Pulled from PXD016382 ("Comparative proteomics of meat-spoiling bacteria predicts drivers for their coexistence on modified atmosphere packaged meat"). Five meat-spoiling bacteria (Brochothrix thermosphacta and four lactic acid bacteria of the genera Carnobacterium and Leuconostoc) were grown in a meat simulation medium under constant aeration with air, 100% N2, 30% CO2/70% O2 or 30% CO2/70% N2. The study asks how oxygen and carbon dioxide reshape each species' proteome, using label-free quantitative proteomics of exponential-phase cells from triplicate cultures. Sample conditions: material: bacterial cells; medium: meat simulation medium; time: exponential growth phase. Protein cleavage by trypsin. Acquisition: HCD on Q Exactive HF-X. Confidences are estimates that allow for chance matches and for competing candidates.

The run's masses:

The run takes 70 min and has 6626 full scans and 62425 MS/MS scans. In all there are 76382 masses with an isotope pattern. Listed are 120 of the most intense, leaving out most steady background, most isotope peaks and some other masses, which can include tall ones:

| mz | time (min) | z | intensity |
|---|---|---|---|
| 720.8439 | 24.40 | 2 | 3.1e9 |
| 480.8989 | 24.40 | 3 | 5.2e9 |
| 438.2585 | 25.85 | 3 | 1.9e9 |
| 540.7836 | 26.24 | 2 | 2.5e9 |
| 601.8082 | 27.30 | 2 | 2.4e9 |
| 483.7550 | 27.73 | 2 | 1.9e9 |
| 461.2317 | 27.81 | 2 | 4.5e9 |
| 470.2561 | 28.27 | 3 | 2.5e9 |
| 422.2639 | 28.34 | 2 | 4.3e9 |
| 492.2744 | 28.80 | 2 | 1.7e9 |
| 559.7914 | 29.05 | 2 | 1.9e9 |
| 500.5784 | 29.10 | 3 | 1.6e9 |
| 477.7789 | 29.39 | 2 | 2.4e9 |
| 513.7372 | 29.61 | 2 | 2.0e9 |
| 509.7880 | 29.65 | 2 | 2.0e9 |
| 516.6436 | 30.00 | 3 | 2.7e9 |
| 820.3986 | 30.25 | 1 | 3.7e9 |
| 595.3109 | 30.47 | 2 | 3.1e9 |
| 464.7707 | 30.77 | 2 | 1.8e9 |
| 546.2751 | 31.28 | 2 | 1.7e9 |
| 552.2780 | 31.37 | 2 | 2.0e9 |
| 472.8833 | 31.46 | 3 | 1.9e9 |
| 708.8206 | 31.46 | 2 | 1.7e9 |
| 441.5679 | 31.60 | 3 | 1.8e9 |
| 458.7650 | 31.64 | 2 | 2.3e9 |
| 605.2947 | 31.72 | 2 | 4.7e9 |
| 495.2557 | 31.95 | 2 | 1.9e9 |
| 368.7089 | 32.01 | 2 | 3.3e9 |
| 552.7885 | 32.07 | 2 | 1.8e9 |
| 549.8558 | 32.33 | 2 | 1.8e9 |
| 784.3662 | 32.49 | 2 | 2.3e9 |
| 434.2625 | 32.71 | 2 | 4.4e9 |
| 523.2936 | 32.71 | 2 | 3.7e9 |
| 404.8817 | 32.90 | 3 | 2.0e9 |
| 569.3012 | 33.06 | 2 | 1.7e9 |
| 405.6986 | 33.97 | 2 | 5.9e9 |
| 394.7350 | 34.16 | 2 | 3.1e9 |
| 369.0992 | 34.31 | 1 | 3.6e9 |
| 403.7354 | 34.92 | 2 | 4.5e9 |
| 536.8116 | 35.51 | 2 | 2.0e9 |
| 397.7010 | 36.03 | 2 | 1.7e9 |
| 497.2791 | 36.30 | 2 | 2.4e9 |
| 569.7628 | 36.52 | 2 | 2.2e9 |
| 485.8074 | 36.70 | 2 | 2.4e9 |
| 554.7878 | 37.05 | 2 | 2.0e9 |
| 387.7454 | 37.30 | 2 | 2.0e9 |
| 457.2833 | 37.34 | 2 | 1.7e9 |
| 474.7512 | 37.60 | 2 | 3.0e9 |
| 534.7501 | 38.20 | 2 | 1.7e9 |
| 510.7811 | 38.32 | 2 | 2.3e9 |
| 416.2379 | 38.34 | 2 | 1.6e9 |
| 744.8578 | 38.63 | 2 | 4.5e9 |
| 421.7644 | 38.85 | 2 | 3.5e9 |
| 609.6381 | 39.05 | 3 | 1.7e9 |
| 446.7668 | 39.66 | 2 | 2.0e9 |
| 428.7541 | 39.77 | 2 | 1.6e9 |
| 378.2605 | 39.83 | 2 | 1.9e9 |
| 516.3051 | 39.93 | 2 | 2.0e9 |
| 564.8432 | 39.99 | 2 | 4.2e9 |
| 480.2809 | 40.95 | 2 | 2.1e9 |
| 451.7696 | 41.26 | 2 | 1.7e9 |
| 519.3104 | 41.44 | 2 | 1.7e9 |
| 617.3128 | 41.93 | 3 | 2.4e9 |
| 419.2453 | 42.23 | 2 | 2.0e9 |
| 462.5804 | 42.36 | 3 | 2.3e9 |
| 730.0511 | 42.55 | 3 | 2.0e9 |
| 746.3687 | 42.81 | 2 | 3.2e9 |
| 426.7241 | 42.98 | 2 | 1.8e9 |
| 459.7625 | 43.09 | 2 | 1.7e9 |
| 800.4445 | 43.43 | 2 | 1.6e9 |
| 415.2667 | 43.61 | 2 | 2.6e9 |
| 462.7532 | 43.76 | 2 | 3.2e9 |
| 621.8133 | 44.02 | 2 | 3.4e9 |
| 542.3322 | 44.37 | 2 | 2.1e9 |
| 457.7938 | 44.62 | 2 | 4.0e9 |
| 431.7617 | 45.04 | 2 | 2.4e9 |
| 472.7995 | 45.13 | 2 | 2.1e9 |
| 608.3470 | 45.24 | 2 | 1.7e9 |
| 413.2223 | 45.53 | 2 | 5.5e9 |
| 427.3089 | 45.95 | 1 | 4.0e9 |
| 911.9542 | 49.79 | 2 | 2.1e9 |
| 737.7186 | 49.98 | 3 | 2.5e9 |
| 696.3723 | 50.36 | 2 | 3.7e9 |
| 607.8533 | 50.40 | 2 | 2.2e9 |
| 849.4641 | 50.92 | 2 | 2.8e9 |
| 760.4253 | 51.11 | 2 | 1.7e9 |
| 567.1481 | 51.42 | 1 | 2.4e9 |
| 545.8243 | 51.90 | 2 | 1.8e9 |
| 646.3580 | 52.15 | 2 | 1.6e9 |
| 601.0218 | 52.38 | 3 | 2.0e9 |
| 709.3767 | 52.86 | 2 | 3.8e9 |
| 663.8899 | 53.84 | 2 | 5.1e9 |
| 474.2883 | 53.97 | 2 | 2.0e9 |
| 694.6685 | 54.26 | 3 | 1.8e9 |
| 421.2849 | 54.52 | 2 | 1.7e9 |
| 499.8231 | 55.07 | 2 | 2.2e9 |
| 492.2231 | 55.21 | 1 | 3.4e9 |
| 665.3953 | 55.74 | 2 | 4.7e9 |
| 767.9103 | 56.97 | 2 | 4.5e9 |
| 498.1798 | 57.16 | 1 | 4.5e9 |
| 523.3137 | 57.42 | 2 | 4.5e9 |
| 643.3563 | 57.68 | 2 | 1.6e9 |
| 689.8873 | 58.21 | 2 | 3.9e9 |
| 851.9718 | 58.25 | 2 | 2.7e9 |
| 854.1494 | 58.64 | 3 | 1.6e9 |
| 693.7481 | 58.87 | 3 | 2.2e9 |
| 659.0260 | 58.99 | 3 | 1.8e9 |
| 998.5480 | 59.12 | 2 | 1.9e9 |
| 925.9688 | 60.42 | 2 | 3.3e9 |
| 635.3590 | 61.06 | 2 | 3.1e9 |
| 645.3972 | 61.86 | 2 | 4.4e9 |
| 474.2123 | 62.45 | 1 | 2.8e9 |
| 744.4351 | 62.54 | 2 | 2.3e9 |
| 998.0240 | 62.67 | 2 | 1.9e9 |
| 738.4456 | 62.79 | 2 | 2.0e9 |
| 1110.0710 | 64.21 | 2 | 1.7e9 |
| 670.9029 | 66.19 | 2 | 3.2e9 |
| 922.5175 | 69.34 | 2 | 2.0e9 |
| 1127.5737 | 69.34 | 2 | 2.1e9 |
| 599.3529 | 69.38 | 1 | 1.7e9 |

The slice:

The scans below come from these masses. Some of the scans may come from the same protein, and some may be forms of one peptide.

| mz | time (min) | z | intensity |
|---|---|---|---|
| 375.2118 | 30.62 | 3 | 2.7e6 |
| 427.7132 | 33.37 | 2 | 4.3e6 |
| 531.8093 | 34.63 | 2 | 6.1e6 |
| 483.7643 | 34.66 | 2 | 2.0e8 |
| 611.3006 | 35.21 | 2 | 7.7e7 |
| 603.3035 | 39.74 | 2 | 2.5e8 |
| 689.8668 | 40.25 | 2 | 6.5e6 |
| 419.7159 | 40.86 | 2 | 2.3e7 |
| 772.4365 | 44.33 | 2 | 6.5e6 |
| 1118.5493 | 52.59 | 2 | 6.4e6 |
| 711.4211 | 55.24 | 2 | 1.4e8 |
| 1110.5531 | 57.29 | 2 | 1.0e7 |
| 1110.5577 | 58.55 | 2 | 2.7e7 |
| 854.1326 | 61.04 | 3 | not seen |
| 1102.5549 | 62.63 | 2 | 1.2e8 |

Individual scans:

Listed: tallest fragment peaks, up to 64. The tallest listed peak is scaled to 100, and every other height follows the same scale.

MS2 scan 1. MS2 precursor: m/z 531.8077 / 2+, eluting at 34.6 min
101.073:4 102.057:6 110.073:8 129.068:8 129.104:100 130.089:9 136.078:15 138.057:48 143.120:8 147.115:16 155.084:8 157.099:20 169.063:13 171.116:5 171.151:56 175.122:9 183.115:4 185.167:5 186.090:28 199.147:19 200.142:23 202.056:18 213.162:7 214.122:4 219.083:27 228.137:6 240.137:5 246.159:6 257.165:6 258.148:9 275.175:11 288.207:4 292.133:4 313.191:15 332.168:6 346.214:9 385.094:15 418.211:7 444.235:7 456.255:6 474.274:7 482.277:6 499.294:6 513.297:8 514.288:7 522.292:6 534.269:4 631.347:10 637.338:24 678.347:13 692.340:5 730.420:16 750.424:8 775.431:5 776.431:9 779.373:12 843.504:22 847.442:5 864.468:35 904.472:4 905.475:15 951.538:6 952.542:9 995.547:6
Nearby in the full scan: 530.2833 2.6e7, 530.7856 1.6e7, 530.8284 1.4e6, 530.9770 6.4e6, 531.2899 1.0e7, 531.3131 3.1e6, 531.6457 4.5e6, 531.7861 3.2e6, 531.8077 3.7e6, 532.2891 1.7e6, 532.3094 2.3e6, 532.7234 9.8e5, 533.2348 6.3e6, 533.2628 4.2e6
Matched peaks:
* 147.12 = y1
* 275.18 = y2
* 346.21 = y3
* 474.27 = y4
* 637.34 = y5
* 750.42 = y6
* 864.47 = y7
* 482.28 = y8²⁺
* 199.15 = b2
* 313.19 = b3
* 129.10 = y1-H2O
* 130.09 = y1-NH3
* 257.17 = y2-H2O
* 258.15 = y2-NH3
* 847.44 = y7-NH3
* 171.15 = a2
* 101.07 = Q immonium
* 136.08 = Y immonium
Top candidate: VVNIYQAQK
Conf.: confident, 99%
Source protein: TerD family protein (RAK27_13145, A0AAW9JVI9)

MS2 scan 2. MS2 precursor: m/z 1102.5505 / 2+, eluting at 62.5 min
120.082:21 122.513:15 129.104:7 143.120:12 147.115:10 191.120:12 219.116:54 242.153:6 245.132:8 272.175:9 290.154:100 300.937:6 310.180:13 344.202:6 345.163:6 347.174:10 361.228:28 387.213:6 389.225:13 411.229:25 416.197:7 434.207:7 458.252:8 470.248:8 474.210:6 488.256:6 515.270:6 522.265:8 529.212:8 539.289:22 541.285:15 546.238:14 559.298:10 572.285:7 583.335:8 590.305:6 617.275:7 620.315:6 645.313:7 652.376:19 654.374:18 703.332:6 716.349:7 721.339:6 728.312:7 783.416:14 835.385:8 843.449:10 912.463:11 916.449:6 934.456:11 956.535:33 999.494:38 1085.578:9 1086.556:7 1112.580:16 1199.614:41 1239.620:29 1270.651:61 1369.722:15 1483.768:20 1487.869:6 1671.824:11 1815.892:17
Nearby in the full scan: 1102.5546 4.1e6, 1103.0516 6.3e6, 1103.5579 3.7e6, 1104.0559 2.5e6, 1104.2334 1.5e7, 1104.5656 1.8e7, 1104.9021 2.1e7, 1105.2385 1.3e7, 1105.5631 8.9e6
Matched peaks:
* 147.12 = y1
* 310.18 = y2
* 411.23 = y3
* 539.29 = y4
* 652.38 = y5
* 783.42 = y6
* 912.46 = y7
* 999.49 = y8
* 1112.58 = y9
* 1199.61 = y10
* 1270.65 = y11
* 1369.72 = y12
* 1483.77 = y13
* 1671.82 = y15
* 1815.89 = y17
* 219.12 = b2
* 290.15 = b3
* 389.23 = b4
* 590.31 = b7
* 721.34 = b8
* 835.39 = b9
* 934.46 = b10
* 129.10 = y1-H2O
* 522.27 = y4-NH3
* 515.27 = b6-H2O
* 572.29 = b7-H2O
* 703.33 = b8-H2O
* 916.45 = b10-H2O
* 191.12 = a2
* 361.23 = a4
* 242.15 = internal LQ
* 345.16 = internal MNV
* 120.08 = F immonium
Top candidate: FAAVGSGMNVASLSEMLQTYK
Conf.: confident, 99%
Source protein: TerD family protein (RAK27_13145, A0AAW9JVI9)

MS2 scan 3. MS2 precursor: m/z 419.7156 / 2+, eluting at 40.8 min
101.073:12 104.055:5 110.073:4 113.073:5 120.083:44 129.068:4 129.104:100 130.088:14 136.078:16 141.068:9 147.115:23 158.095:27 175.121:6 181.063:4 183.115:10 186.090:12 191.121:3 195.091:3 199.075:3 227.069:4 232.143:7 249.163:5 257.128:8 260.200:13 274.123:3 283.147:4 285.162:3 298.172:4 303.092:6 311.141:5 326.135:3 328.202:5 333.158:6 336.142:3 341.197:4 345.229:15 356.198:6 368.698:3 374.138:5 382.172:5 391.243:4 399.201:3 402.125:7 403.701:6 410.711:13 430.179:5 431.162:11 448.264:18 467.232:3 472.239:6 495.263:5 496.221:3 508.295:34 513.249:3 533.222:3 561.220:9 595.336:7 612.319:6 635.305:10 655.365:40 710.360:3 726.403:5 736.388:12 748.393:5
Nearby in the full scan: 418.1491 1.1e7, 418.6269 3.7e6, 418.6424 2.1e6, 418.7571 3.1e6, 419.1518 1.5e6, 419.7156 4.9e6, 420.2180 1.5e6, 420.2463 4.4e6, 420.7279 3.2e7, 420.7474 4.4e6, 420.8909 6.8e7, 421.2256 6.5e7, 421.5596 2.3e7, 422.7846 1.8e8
Matched peaks:
* 147.12 = y1
* 260.20 = y2
* 391.24 = y3
* 448.26 = y4
* 595.34 = y5
* 298.17 = y5²⁺
* 710.36 = y6
* 129.10 = y1-H2O
* 130.09 = y1-NH3
* 227.07 = b2-NH3
* 374.14 = b3-NH3
* 430.18 = b4-H2O
* 431.16 = b4-NH3
* 561.22 = b5-H2O
* 101.07 = a1
* 410.71 = precursor-H2O²⁺
* 336.14 = internal FGM
* 104.06 = M immonium
* 120.08 = F immonium
Top candidate: QDFGMIK
Conf.: confident, 99%
Source protein: TerD family protein (RAK27_13145, A0AAW9JVI9)

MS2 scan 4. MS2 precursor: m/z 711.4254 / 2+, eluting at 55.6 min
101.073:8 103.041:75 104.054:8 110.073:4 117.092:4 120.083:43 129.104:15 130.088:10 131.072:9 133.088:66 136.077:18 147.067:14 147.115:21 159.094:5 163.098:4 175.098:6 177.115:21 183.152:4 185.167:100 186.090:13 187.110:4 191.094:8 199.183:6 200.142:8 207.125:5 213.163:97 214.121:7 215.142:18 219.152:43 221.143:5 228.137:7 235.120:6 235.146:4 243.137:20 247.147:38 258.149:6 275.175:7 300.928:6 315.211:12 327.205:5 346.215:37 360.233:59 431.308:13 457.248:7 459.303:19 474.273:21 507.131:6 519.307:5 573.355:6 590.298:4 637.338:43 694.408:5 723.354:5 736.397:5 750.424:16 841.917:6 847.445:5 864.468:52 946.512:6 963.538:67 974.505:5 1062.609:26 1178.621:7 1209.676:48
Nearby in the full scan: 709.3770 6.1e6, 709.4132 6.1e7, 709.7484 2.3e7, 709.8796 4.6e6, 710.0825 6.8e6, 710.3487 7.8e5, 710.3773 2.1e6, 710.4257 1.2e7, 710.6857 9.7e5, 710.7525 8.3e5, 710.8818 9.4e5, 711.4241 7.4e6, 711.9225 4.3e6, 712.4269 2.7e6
Compared with scan 1, the neutral mass is about 359.24 Da heavier. The peaks in common include scan 1's y1, y2, y3, y4, y5, y6 and y7.
Matched peaks:
* 147.12 = y1
* 275.18 = y2
* 346.22 = y3
* 474.27 = y4
* 637.34 = y5
* 750.42 = y6
* 864.47 = y7
* 963.54 = y8
* 1062.61 = y9
* 1209.68 = y10
* 213.16 = b2
* 360.23 = b3
* 459.30 = b4
* 129.10 = y1-H2O
* 130.09 = y1-NH3
* 258.15 = y2-NH3
* 457.25 = y4-NH3
* 847.45 = y7-NH3
* 946.51 = y8-NH3
* 185.17 = a2
* 431.31 = a4
* 200.14 = internal NI-CO
* 214.12 = internal VN
* 219.15 = internal VF-CO
* 228.14 = internal NI
* 247.15 = internal VF
* 327.21 = internal VNI
* 101.07 = Q immonium
* 120.08 = F immonium
* 136.08 = Y immonium
Top candidate: IVFVVNIYQAQK
Conf.: probable, 90%
Source protein: TerD family protein (RAK27_13145, A0AAW9JVI9)

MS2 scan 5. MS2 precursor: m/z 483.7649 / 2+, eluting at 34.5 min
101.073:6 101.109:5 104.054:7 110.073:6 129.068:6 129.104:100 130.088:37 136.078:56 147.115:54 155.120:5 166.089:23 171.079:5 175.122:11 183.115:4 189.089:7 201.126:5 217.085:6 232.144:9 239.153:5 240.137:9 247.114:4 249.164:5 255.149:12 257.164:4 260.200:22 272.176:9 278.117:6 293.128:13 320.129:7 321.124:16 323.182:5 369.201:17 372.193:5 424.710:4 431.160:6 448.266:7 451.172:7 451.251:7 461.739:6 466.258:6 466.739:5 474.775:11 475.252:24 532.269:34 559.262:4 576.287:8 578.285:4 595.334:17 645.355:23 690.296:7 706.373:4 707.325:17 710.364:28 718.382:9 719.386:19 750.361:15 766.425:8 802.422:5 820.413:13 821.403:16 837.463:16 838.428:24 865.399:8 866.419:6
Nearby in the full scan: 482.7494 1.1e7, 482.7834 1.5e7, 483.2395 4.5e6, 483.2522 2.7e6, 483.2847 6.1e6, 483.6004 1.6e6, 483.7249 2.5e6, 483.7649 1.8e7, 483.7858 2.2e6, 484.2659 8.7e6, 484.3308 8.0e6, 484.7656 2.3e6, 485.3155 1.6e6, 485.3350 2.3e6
Against scan 3, this peptide measures about 128.10 Da heavier. Recurring here: that scan's y1, y2, y4, y5 and y6.
Matched peaks:
* 147.12 = y1
* 260.20 = y2
* 448.27 = y4
* 595.33 = y5
* 710.36 = y6
* 838.43 = y7
* 257.16 = b2
* 372.19 = b3
* 576.29 = b5
* 707.33 = b6
* 820.41 = b7
* 129.10 = y1-H2O
* 130.09 = y1-NH3
* 821.40 = y7-NH3
* 239.15 = b2-H2O
* 240.14 = b2-NH3
* 559.26 = b5-NH3
* 690.30 = b6-NH3
* 101.11 = a1
* 475.25 = precursor-NH3²⁺
* 320.13 = internal DFG
* 451.17 = internal DFGM
* 101.07 = Q immonium
* 104.05 = M immonium
Top candidate: KQDFGMIK
Conf.: confident, 99%
Source protein: TerD family protein (RAK27_13145, A0AAW9JVI9)

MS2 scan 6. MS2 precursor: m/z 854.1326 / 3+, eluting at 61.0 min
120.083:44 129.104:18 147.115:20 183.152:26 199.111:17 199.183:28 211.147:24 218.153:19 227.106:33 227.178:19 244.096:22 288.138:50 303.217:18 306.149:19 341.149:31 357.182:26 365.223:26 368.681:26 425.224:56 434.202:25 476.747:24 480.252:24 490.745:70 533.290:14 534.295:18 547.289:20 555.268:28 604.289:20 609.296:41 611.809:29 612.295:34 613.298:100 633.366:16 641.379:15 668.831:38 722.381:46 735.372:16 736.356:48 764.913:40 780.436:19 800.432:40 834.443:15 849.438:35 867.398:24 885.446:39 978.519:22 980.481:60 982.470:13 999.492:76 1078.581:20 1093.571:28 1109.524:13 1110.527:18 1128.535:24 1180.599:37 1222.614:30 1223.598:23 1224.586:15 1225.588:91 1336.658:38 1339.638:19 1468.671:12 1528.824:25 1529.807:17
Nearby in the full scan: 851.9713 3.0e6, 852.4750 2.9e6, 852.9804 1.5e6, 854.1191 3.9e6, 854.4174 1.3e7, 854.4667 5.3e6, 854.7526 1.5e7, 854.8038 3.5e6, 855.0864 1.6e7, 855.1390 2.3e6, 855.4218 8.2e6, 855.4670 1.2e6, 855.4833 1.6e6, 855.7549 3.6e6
Matched peaks:
* 303.22 = y2
* 547.29 = y4
* 735.37 = y6
* 834.44 = y7
* 1528.82 = y14
* 764.91 = y14²⁺
* 800.43 = y15²⁺
* 978.52 = y18²⁺
* 1078.58 = y20²⁺
* 306.15 = b3
* 288.14 = b3-H2O
* 120.08 = F immonium
Top candidate: GTFVSIDQIAPALQDAVVSTEDKR
Conf.: probable, 90%
Source protein: PBP1A family penicillin-binding protein (RAK27_15570, A0AAW9JZI9)
Another precursor seems to contribute: LLTEALGDKVQLVGDDLFVTNTAK/3 at m/z 854.15, with y1 147.12, y2 218.15, b2 227.18, y5 534.30, y6 633.37, y7 780.44, y11 1180.60

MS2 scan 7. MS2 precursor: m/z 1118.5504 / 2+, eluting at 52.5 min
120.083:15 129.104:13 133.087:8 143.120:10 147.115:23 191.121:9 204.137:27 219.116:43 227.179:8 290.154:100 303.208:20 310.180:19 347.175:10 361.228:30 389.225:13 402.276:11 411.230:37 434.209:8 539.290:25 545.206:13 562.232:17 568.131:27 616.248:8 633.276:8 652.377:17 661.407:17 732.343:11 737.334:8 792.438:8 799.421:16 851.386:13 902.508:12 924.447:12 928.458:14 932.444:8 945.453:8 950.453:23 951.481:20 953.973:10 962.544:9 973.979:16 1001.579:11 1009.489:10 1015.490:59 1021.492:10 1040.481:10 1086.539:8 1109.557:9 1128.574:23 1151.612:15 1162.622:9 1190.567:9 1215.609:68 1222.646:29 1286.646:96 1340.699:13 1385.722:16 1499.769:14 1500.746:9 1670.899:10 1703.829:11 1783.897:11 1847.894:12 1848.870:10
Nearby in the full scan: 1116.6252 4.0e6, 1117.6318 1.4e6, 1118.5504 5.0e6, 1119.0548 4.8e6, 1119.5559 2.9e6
Relative to scan 2, the neutral mass is about 32.00 Da heavier. Recurring here: that scan's b2, b3, b4, y1, y2, y3, y4 and y5. Moved by the same mass: scan 2's y15 to 1703.83.
Matched peaks:
* 147.12 = y1
* 310.18 = y2
* 411.23 = y3
* 539.29 = y4
* 652.38 = y5
* 799.42 = y6
* 928.46 = y7
* 1015.49 = y8
* 1128.57 = y9
* 1215.61 = y10
* 1286.65 = y11
* 1385.72 = y12
* 1499.77 = y13
* 1703.83 = y15
* 924.45 = y17²⁺
* 973.98 = y18²⁺
* 1009.49 = y19²⁺
* 219.12 = b2
* 290.15 = b3
* 389.23 = b4
* 737.33 = b8
* 851.39 = b9
* 950.45 = b10
* 1021.49 = b11
* 129.10 = y1-H2O
* 1151.61 = y10-CH4SO
* 1222.65 = y11-CH4SO
* 932.44 = b10-H2O
* 191.12 = a2
* 361.23 = a4
* 120.08 = F immonium
Top candidate: FAAVGSGM[Oxidation]NVASLSEM[Oxidation]LQTYK
Conf.: confident, 99%
Source protein: TerD family protein (RAK27_13145, A0AAW9JVI9)

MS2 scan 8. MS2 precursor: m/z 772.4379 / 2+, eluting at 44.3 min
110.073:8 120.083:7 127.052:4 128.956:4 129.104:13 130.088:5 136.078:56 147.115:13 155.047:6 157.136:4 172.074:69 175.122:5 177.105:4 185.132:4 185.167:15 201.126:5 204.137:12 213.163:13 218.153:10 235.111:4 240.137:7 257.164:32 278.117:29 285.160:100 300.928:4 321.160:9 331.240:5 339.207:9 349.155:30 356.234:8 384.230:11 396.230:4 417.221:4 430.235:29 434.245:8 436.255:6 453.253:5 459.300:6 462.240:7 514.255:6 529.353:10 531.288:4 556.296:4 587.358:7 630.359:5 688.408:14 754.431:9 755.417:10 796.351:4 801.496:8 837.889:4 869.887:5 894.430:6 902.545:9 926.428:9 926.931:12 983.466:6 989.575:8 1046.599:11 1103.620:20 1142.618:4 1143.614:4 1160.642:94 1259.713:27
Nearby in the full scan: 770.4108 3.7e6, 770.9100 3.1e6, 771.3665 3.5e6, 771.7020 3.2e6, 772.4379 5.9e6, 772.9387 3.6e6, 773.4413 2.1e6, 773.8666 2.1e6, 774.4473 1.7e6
Matched peaks:
* 147.12 = y1
* 218.15 = y2
* 331.24 = y3
* 459.30 = y4
* 587.36 = y5
* 688.41 = y6
* 801.50 = y7
* 902.55 = y8
* 989.58 = y9
* 1046.60 = y10
* 1103.62 = y11
* 1160.64 = y12
* 1259.71 = y13
* 630.36 = y13²⁺
* 172.07 = b2
* 285.16 = b3
* 384.23 = b4
* 129.10 = y1-H2O
* 130.09 = y1-NH3
* 201.13 = y2-NH3
* 1143.61 = y12-NH3
* 155.05 = b2-NH3
* 257.16 = a3
* 356.23 = a4
* 157.14 = internal LA-CO
* 185.13 = internal LA
* 185.17 = internal IV-CO
* 213.16 = internal IV
Top candidate: GNIVGGGSTLTQQLAK
Conf.: confident, 99%
Source protein: PBP1A family penicillin-binding protein (RAK27_15570, A0AAW9JZI9)

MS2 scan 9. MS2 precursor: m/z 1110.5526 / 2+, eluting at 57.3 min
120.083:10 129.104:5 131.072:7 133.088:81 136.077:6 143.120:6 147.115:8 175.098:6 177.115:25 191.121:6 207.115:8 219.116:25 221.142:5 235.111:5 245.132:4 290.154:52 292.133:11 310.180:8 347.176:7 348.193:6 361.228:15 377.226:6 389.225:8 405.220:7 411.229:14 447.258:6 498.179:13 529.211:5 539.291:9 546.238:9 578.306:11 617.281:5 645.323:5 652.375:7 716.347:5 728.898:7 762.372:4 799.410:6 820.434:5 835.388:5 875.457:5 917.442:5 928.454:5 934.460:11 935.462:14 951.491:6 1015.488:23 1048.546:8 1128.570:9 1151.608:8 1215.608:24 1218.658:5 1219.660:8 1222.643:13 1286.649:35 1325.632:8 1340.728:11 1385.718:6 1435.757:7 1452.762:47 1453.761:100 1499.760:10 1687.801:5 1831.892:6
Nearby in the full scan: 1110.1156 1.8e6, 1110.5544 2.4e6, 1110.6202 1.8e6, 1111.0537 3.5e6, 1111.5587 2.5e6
Against scan 7, this peptide measures about 16.00 Da lighter. Recurring here: that scan's y6, y7, y8, y9, y10, y11, y12 and y13. Moved by the same mass: scan 7's b9 to 835.39, b10 to 934.46.
Matched peaks:
* 147.12 = y1
* 310.18 = y2
* 411.23 = y3
* 539.29 = y4
* 652.38 = y5
* 799.41 = y6
* 928.45 = y7
* 1015.49 = y8
* 1128.57 = y9
* 1215.61 = y10
* 1286.65 = y11
* 1385.72 = y12
* 1499.76 = y13
* 1831.89 = y17
* 219.12 = b2
* 290.15 = b3
* 389.23 = b4
* 835.39 = b9
* 934.46 = b10
* 129.10 = y1-H2O
* 951.49 = y8-CH4SO
* 1151.61 = y10-CH4SO
* 1222.64 = y11-CH4SO
* 1435.76 = y13-CH4SO
* 191.12 = a2
* 361.23 = a4
* 120.08 = F immonium
* 136.08 = Y immonium
Top candidate: FAAVGSGMNVASLSEM[Oxidation]LQTYK
Conf.: confident, 99%
Source protein: TerD family protein (RAK27_13145, A0AAW9JVI9)

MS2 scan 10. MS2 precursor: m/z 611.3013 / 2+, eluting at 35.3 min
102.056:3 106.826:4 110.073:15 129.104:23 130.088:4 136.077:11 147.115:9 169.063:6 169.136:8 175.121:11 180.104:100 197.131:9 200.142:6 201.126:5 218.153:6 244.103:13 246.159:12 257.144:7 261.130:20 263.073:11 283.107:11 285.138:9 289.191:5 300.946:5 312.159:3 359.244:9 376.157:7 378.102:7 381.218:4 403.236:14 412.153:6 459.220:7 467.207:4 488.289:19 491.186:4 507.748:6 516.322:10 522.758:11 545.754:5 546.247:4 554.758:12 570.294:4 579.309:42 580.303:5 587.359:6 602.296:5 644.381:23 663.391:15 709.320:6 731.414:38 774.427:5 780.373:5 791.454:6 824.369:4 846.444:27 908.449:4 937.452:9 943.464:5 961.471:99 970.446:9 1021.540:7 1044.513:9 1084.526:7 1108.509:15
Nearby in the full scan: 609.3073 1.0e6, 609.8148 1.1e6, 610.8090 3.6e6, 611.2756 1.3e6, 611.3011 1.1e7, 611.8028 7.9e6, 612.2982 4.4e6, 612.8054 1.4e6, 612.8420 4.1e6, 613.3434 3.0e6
Matched peaks:
* 175.12 = y1
* 246.16 = y2
* 359.24 = y3
* 488.29 = y4
* 587.36 = y5
* 644.38 = y6
* 731.41 = y7
* 846.44 = y8
* 961.47 = y9
* 1108.51 = y10
* 554.76 = y10²⁺
* 261.13 = b2
* 376.16 = b3
* 491.19 = b4
* 943.46 = y9-H2O
* 1044.51 = y10-CH4SO
* 522.76 = y10-CH4SO²⁺
* 545.75 = y10-H2O²⁺
* 546.25 = y10-NH3²⁺
* 197.13 = b2-CH4SO
* 312.16 = b3-CH4SO
* 602.30 = precursor-H2O²⁺
* 263.07 = internal M[Oxidation]D
* 378.10 = internal M[Oxidation]DD
* 102.06 = E immonium
Top candidate: IM[Oxidation]DDSGVEIAR
Conf.: confident, 99%
Source protein: TerD family protein (RAK27_13145, A0AAW9JVI9)

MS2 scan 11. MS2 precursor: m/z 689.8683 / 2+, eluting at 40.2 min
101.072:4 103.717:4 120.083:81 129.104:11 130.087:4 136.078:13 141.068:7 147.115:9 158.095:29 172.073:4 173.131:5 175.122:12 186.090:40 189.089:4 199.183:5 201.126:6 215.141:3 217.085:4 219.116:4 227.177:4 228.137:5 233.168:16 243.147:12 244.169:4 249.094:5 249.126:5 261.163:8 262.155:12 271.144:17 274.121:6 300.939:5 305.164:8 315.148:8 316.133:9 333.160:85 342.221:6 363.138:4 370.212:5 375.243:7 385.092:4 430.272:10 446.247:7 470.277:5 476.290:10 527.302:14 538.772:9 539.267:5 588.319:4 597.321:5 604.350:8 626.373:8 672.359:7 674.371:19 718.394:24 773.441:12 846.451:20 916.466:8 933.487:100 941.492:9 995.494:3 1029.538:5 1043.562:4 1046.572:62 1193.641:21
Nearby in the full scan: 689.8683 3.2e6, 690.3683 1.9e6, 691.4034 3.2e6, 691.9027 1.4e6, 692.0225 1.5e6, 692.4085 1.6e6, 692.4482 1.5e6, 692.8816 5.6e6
Matched peaks:
* 175.12 = y1
* 262.16 = y2
* 375.24 = y3
* 476.29 = y4
* 604.35 = y5
* 718.39 = y6
* 846.45 = y7
* 933.49 = y8
* 1046.57 = y9
* 1193.64 = y10
* 597.32 = y10²⁺
* 186.09 = b2
* 333.16 = b3
* 446.25 = b4
* 916.47 = y8-NH3
* 1029.54 = y9-NH3
* 588.32 = y10-H2O²⁺
* 315.15 = b3-H2O
* 316.13 = b3-NH3
* 158.10 = a2
* 305.16 = a3
* 173.13 = internal LS-CO
* 201.13 = internal LS
* 215.14 = internal TL
* 219.12 = internal AF
* 233.17 = internal FL-CO
* 261.16 = internal FL
* 101.07 = Q immonium
* 120.08 = F immonium
Top candidate: NAFLSQNQTLSR
Conf.: confident, 99%
Source protein: PBP1A family penicillin-binding protein (RAK27_15570, A0AAW9JZI9)

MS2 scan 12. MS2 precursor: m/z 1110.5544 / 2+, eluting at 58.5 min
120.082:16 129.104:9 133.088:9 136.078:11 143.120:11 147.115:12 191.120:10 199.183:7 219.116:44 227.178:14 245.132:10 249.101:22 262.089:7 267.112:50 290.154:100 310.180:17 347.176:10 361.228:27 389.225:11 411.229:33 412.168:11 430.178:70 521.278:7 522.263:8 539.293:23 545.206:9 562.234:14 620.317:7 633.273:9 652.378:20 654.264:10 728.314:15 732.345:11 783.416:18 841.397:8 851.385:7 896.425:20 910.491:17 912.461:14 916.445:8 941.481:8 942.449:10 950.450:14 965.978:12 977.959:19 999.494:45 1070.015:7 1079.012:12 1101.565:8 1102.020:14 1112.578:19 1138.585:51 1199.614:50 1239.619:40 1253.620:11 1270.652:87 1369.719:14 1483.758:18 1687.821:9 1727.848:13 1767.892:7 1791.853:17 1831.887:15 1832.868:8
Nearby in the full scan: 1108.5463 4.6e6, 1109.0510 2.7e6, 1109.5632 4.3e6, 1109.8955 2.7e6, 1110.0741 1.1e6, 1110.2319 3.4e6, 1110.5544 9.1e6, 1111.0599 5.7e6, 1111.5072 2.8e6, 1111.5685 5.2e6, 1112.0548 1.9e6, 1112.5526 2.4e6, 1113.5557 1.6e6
The same precursor as scan 9. A modification may sit on another residue here, which would move the fragments between the two sites. Recurring here: that scan's b3, b4, y1, y2, y3, y4, y5 and y17.
Matched peaks:
* 147.12 = y1
* 310.18 = y2
* 411.23 = y3
* 539.29 = y4
* 652.38 = y5
* 783.42 = y6
* 912.46 = y7
* 999.49 = y8
* 1112.58 = y9
* 1199.61 = y10
* 1270.65 = y11
* 1369.72 = y12
* 1483.76 = y13
* 1687.82 = y15
* 1831.89 = y17
* 916.45 = y17²⁺
* 965.98 = y18²⁺
* 219.12 = b2
* 290.15 = b3
* 389.23 = b4
* 851.39 = b9
* 950.45 = b10
* 129.10 = y1-H2O
* 521.28 = y4-H2O
* 522.26 = y4-NH3
* 1253.62 = y11-NH3
* 1767.89 = y17-CH4SO
* 1791.85 = b18-H2O
* 191.12 = a2
* 361.23 = a4
* 262.09 = internal M[Oxidation]N
* 120.08 = F immonium
* 136.08 = Y immonium
Top candidate: FAAVGSGM[Oxidation]NVASLSEMLQTYK
Conf.: confident, 99%
Source protein: TerD family protein (RAK27_13145, A0AAW9JVI9)

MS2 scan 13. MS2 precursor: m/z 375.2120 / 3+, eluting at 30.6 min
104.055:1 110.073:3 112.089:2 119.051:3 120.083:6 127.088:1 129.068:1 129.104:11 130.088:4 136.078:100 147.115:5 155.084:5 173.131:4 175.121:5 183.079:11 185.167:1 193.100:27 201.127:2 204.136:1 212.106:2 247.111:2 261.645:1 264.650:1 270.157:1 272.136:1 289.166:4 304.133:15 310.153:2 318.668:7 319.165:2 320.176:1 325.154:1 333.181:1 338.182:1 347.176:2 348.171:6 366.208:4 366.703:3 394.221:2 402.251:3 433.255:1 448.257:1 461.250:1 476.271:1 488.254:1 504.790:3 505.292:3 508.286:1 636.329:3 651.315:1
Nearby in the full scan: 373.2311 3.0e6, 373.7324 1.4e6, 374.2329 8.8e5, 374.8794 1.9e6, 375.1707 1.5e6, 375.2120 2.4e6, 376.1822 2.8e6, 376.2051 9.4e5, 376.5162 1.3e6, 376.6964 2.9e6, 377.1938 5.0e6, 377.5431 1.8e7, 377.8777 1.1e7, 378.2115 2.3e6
Matched peaks:
* 147.12 = y1
* 448.26 = y4
* 264.65 = b4²⁺
* 338.18 = b5²⁺
* 130.09 = y1-NH3
* 104.06 = M immonium
* 120.08 = F immonium
Top candidate: RKQDFGMIK at M+1
Conf.: unlikely, 25%
Source protein: TerD family protein (RAK27_13145, A0AAW9JVI9), if the peptide is right

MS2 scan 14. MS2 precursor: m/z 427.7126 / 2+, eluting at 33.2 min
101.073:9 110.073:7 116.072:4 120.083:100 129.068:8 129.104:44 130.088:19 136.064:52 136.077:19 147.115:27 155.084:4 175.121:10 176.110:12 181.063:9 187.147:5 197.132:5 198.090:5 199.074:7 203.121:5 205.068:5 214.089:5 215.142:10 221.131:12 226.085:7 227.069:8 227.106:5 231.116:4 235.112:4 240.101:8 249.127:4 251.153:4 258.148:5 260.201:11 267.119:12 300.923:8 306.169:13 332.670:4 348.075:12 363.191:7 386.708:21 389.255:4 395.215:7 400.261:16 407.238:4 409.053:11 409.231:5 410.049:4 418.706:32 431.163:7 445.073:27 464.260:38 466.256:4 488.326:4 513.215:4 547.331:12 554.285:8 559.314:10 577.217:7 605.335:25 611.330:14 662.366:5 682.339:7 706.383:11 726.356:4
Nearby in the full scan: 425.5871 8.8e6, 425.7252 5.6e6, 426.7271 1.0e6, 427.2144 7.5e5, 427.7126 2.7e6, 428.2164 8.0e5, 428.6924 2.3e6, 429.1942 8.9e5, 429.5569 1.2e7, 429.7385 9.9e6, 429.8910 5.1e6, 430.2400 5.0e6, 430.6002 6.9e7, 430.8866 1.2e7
Against scan 3, this peptide measures about 15.99 Da heavier. Shared peaks include scan 3's y1 and y2. Moved by the same mass, divided by the ion's charge: that scan's y3 to 407.24, y4 to 464.26, y5 to 611.33, y5²⁺ to 306.17, y6 to 726.36.
Matched peaks:
* 147.12 = y1
* 260.20 = y2
* 407.24 = y3
* 464.26 = y4
* 611.33 = y5
* 306.17 = y5²⁺
* 726.36 = y6
* 129.10 = y1-H2O
* 130.09 = y1-NH3
* 400.26 = y4-CH4SO
* 547.33 = y5-CH4SO
* 226.09 = b2-H2O
* 227.07 = b2-NH3
* 431.16 = b4-NH3
* 577.22 = b5-H2O
* 101.07 = a1
* 418.71 = precursor-H2O²⁺
* 120.08 = F immonium
Top candidate: QDFGM[Oxidation]IK
Conf.: confident, 99%
Source protein: TerD family protein (RAK27_13145, A0AAW9JVI9)

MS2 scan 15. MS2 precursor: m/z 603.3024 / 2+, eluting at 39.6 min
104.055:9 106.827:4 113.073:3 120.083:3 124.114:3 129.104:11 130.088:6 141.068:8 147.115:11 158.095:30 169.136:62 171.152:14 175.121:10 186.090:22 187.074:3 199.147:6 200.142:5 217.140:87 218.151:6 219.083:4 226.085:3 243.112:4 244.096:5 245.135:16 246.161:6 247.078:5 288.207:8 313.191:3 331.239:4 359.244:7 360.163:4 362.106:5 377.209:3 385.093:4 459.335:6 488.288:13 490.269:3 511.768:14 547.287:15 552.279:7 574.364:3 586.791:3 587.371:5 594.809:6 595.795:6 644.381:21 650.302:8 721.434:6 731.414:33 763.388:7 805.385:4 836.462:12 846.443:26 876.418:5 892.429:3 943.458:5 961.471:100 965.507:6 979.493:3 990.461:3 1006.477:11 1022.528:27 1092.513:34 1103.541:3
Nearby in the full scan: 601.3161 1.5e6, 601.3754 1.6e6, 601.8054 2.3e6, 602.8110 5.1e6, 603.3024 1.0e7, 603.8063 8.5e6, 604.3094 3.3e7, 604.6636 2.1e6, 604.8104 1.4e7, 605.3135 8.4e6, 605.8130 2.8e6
Compared with scan 10, the neutral mass is about 16.00 Da lighter. Recurring here: that scan's y1, y2, y3, y4, y6, y7, y8 and y9. Shifted by that mass: that scan's b2 to 245.14, b3 to 360.16, y10 to 1092.51.
Matched peaks:
* 175.12 = y1
* 246.16 = y2
* 359.24 = y3
* 488.29 = y4
* 644.38 = y6
* 731.41 = y7
* 846.44 = y8
* 961.47 = y9
* 1092.51 = y10
* 245.14 = b2
* 360.16 = b3
* 158.10 = y1-NH3
* 943.46 = y9-H2O
* 217.14 = a2
* 219.08 = internal MD-CO
* 247.08 = internal MD
* 362.11 = internal MDD
* 104.06 = M immonium
Top candidate: IMDDSGVEIAR
Conf.: confident, 99%
Source protein: TerD family protein (RAK27_13145, A0AAW9JVI9)
Another precursor seems to contribute: VVNEIC[Carbamidomethyl]SDLR/2 at m/z 602.81, with b2 199.15, y2 288.21, b3 313.19, y4 490.27, y5 650.30, y6 763.39, y7 892.43, y8 1006.48

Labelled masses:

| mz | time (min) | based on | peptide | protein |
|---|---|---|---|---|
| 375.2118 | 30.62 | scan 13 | RKQDFGMIK at M+1 (only a guess) | TerD family protein (A0AAW9JVI9), if the peptide is right |
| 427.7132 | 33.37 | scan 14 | QDFGM[Oxidation]IK | TerD family protein (A0AAW9JVI9) |
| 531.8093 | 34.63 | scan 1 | VVNIYQAQK | TerD family protein (A0AAW9JVI9) |
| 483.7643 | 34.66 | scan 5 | KQDFGMIK | TerD family protein (A0AAW9JVI9) |
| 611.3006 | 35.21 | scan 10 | IM[Oxidation]DDSGVEIAR | TerD family protein (A0AAW9JVI9) |
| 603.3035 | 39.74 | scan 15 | IMDDSGVEIAR | TerD family protein (A0AAW9JVI9) |
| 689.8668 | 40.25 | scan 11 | NAFLSQNQTLSR | PBP1A family penicillin-binding protein (A0AAW9JZI9) |
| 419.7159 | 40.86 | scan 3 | QDFGMIK | TerD family protein (A0AAW9JVI9) |
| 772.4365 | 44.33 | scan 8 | GNIVGGGSTLTQQLAK | PBP1A family penicillin-binding protein (A0AAW9JZI9) |
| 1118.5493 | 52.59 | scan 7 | FAAVGSGM[Oxidation]NVASLSEM[Oxidation]LQTYK | TerD family protein (A0AAW9JVI9) |
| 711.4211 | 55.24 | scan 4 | IVFVVNIYQAQK | TerD family protein (A0AAW9JVI9) |
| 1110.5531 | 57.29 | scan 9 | FAAVGSGMNVASLSEM[Oxidation]LQTYK | TerD family protein (A0AAW9JVI9) |
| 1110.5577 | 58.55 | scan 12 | FAAVGSGM[Oxidation]NVASLSEMLQTYK | TerD family protein (A0AAW9JVI9) |
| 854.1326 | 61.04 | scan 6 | GTFVSIDQIAPALQDAVVSTEDKR | PBP1A family penicillin-binding protein (A0AAW9JZI9) |
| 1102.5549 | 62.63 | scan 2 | FAAVGSGMNVASLSEMLQTYK | TerD family protein (A0AAW9JVI9) |

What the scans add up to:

- Scans 1, 2, 3, 4, 5, 7, 9, 10, 12, 14 and 15: 6 peptides of TerD family protein (RAK27_13145, A0AAW9JVI9). These scans cover residues 117-128, 130-137, 143-153 and 180-200 of its 200 residues. Scan 13 may belong here too.
- Scans 6, 8 and 11: 3 peptides of PBP1A family penicillin-binding protein (RAK27_15570, A0AAW9JZI9). These scans cover residues 98-121 and 145-172 of its 708 residues.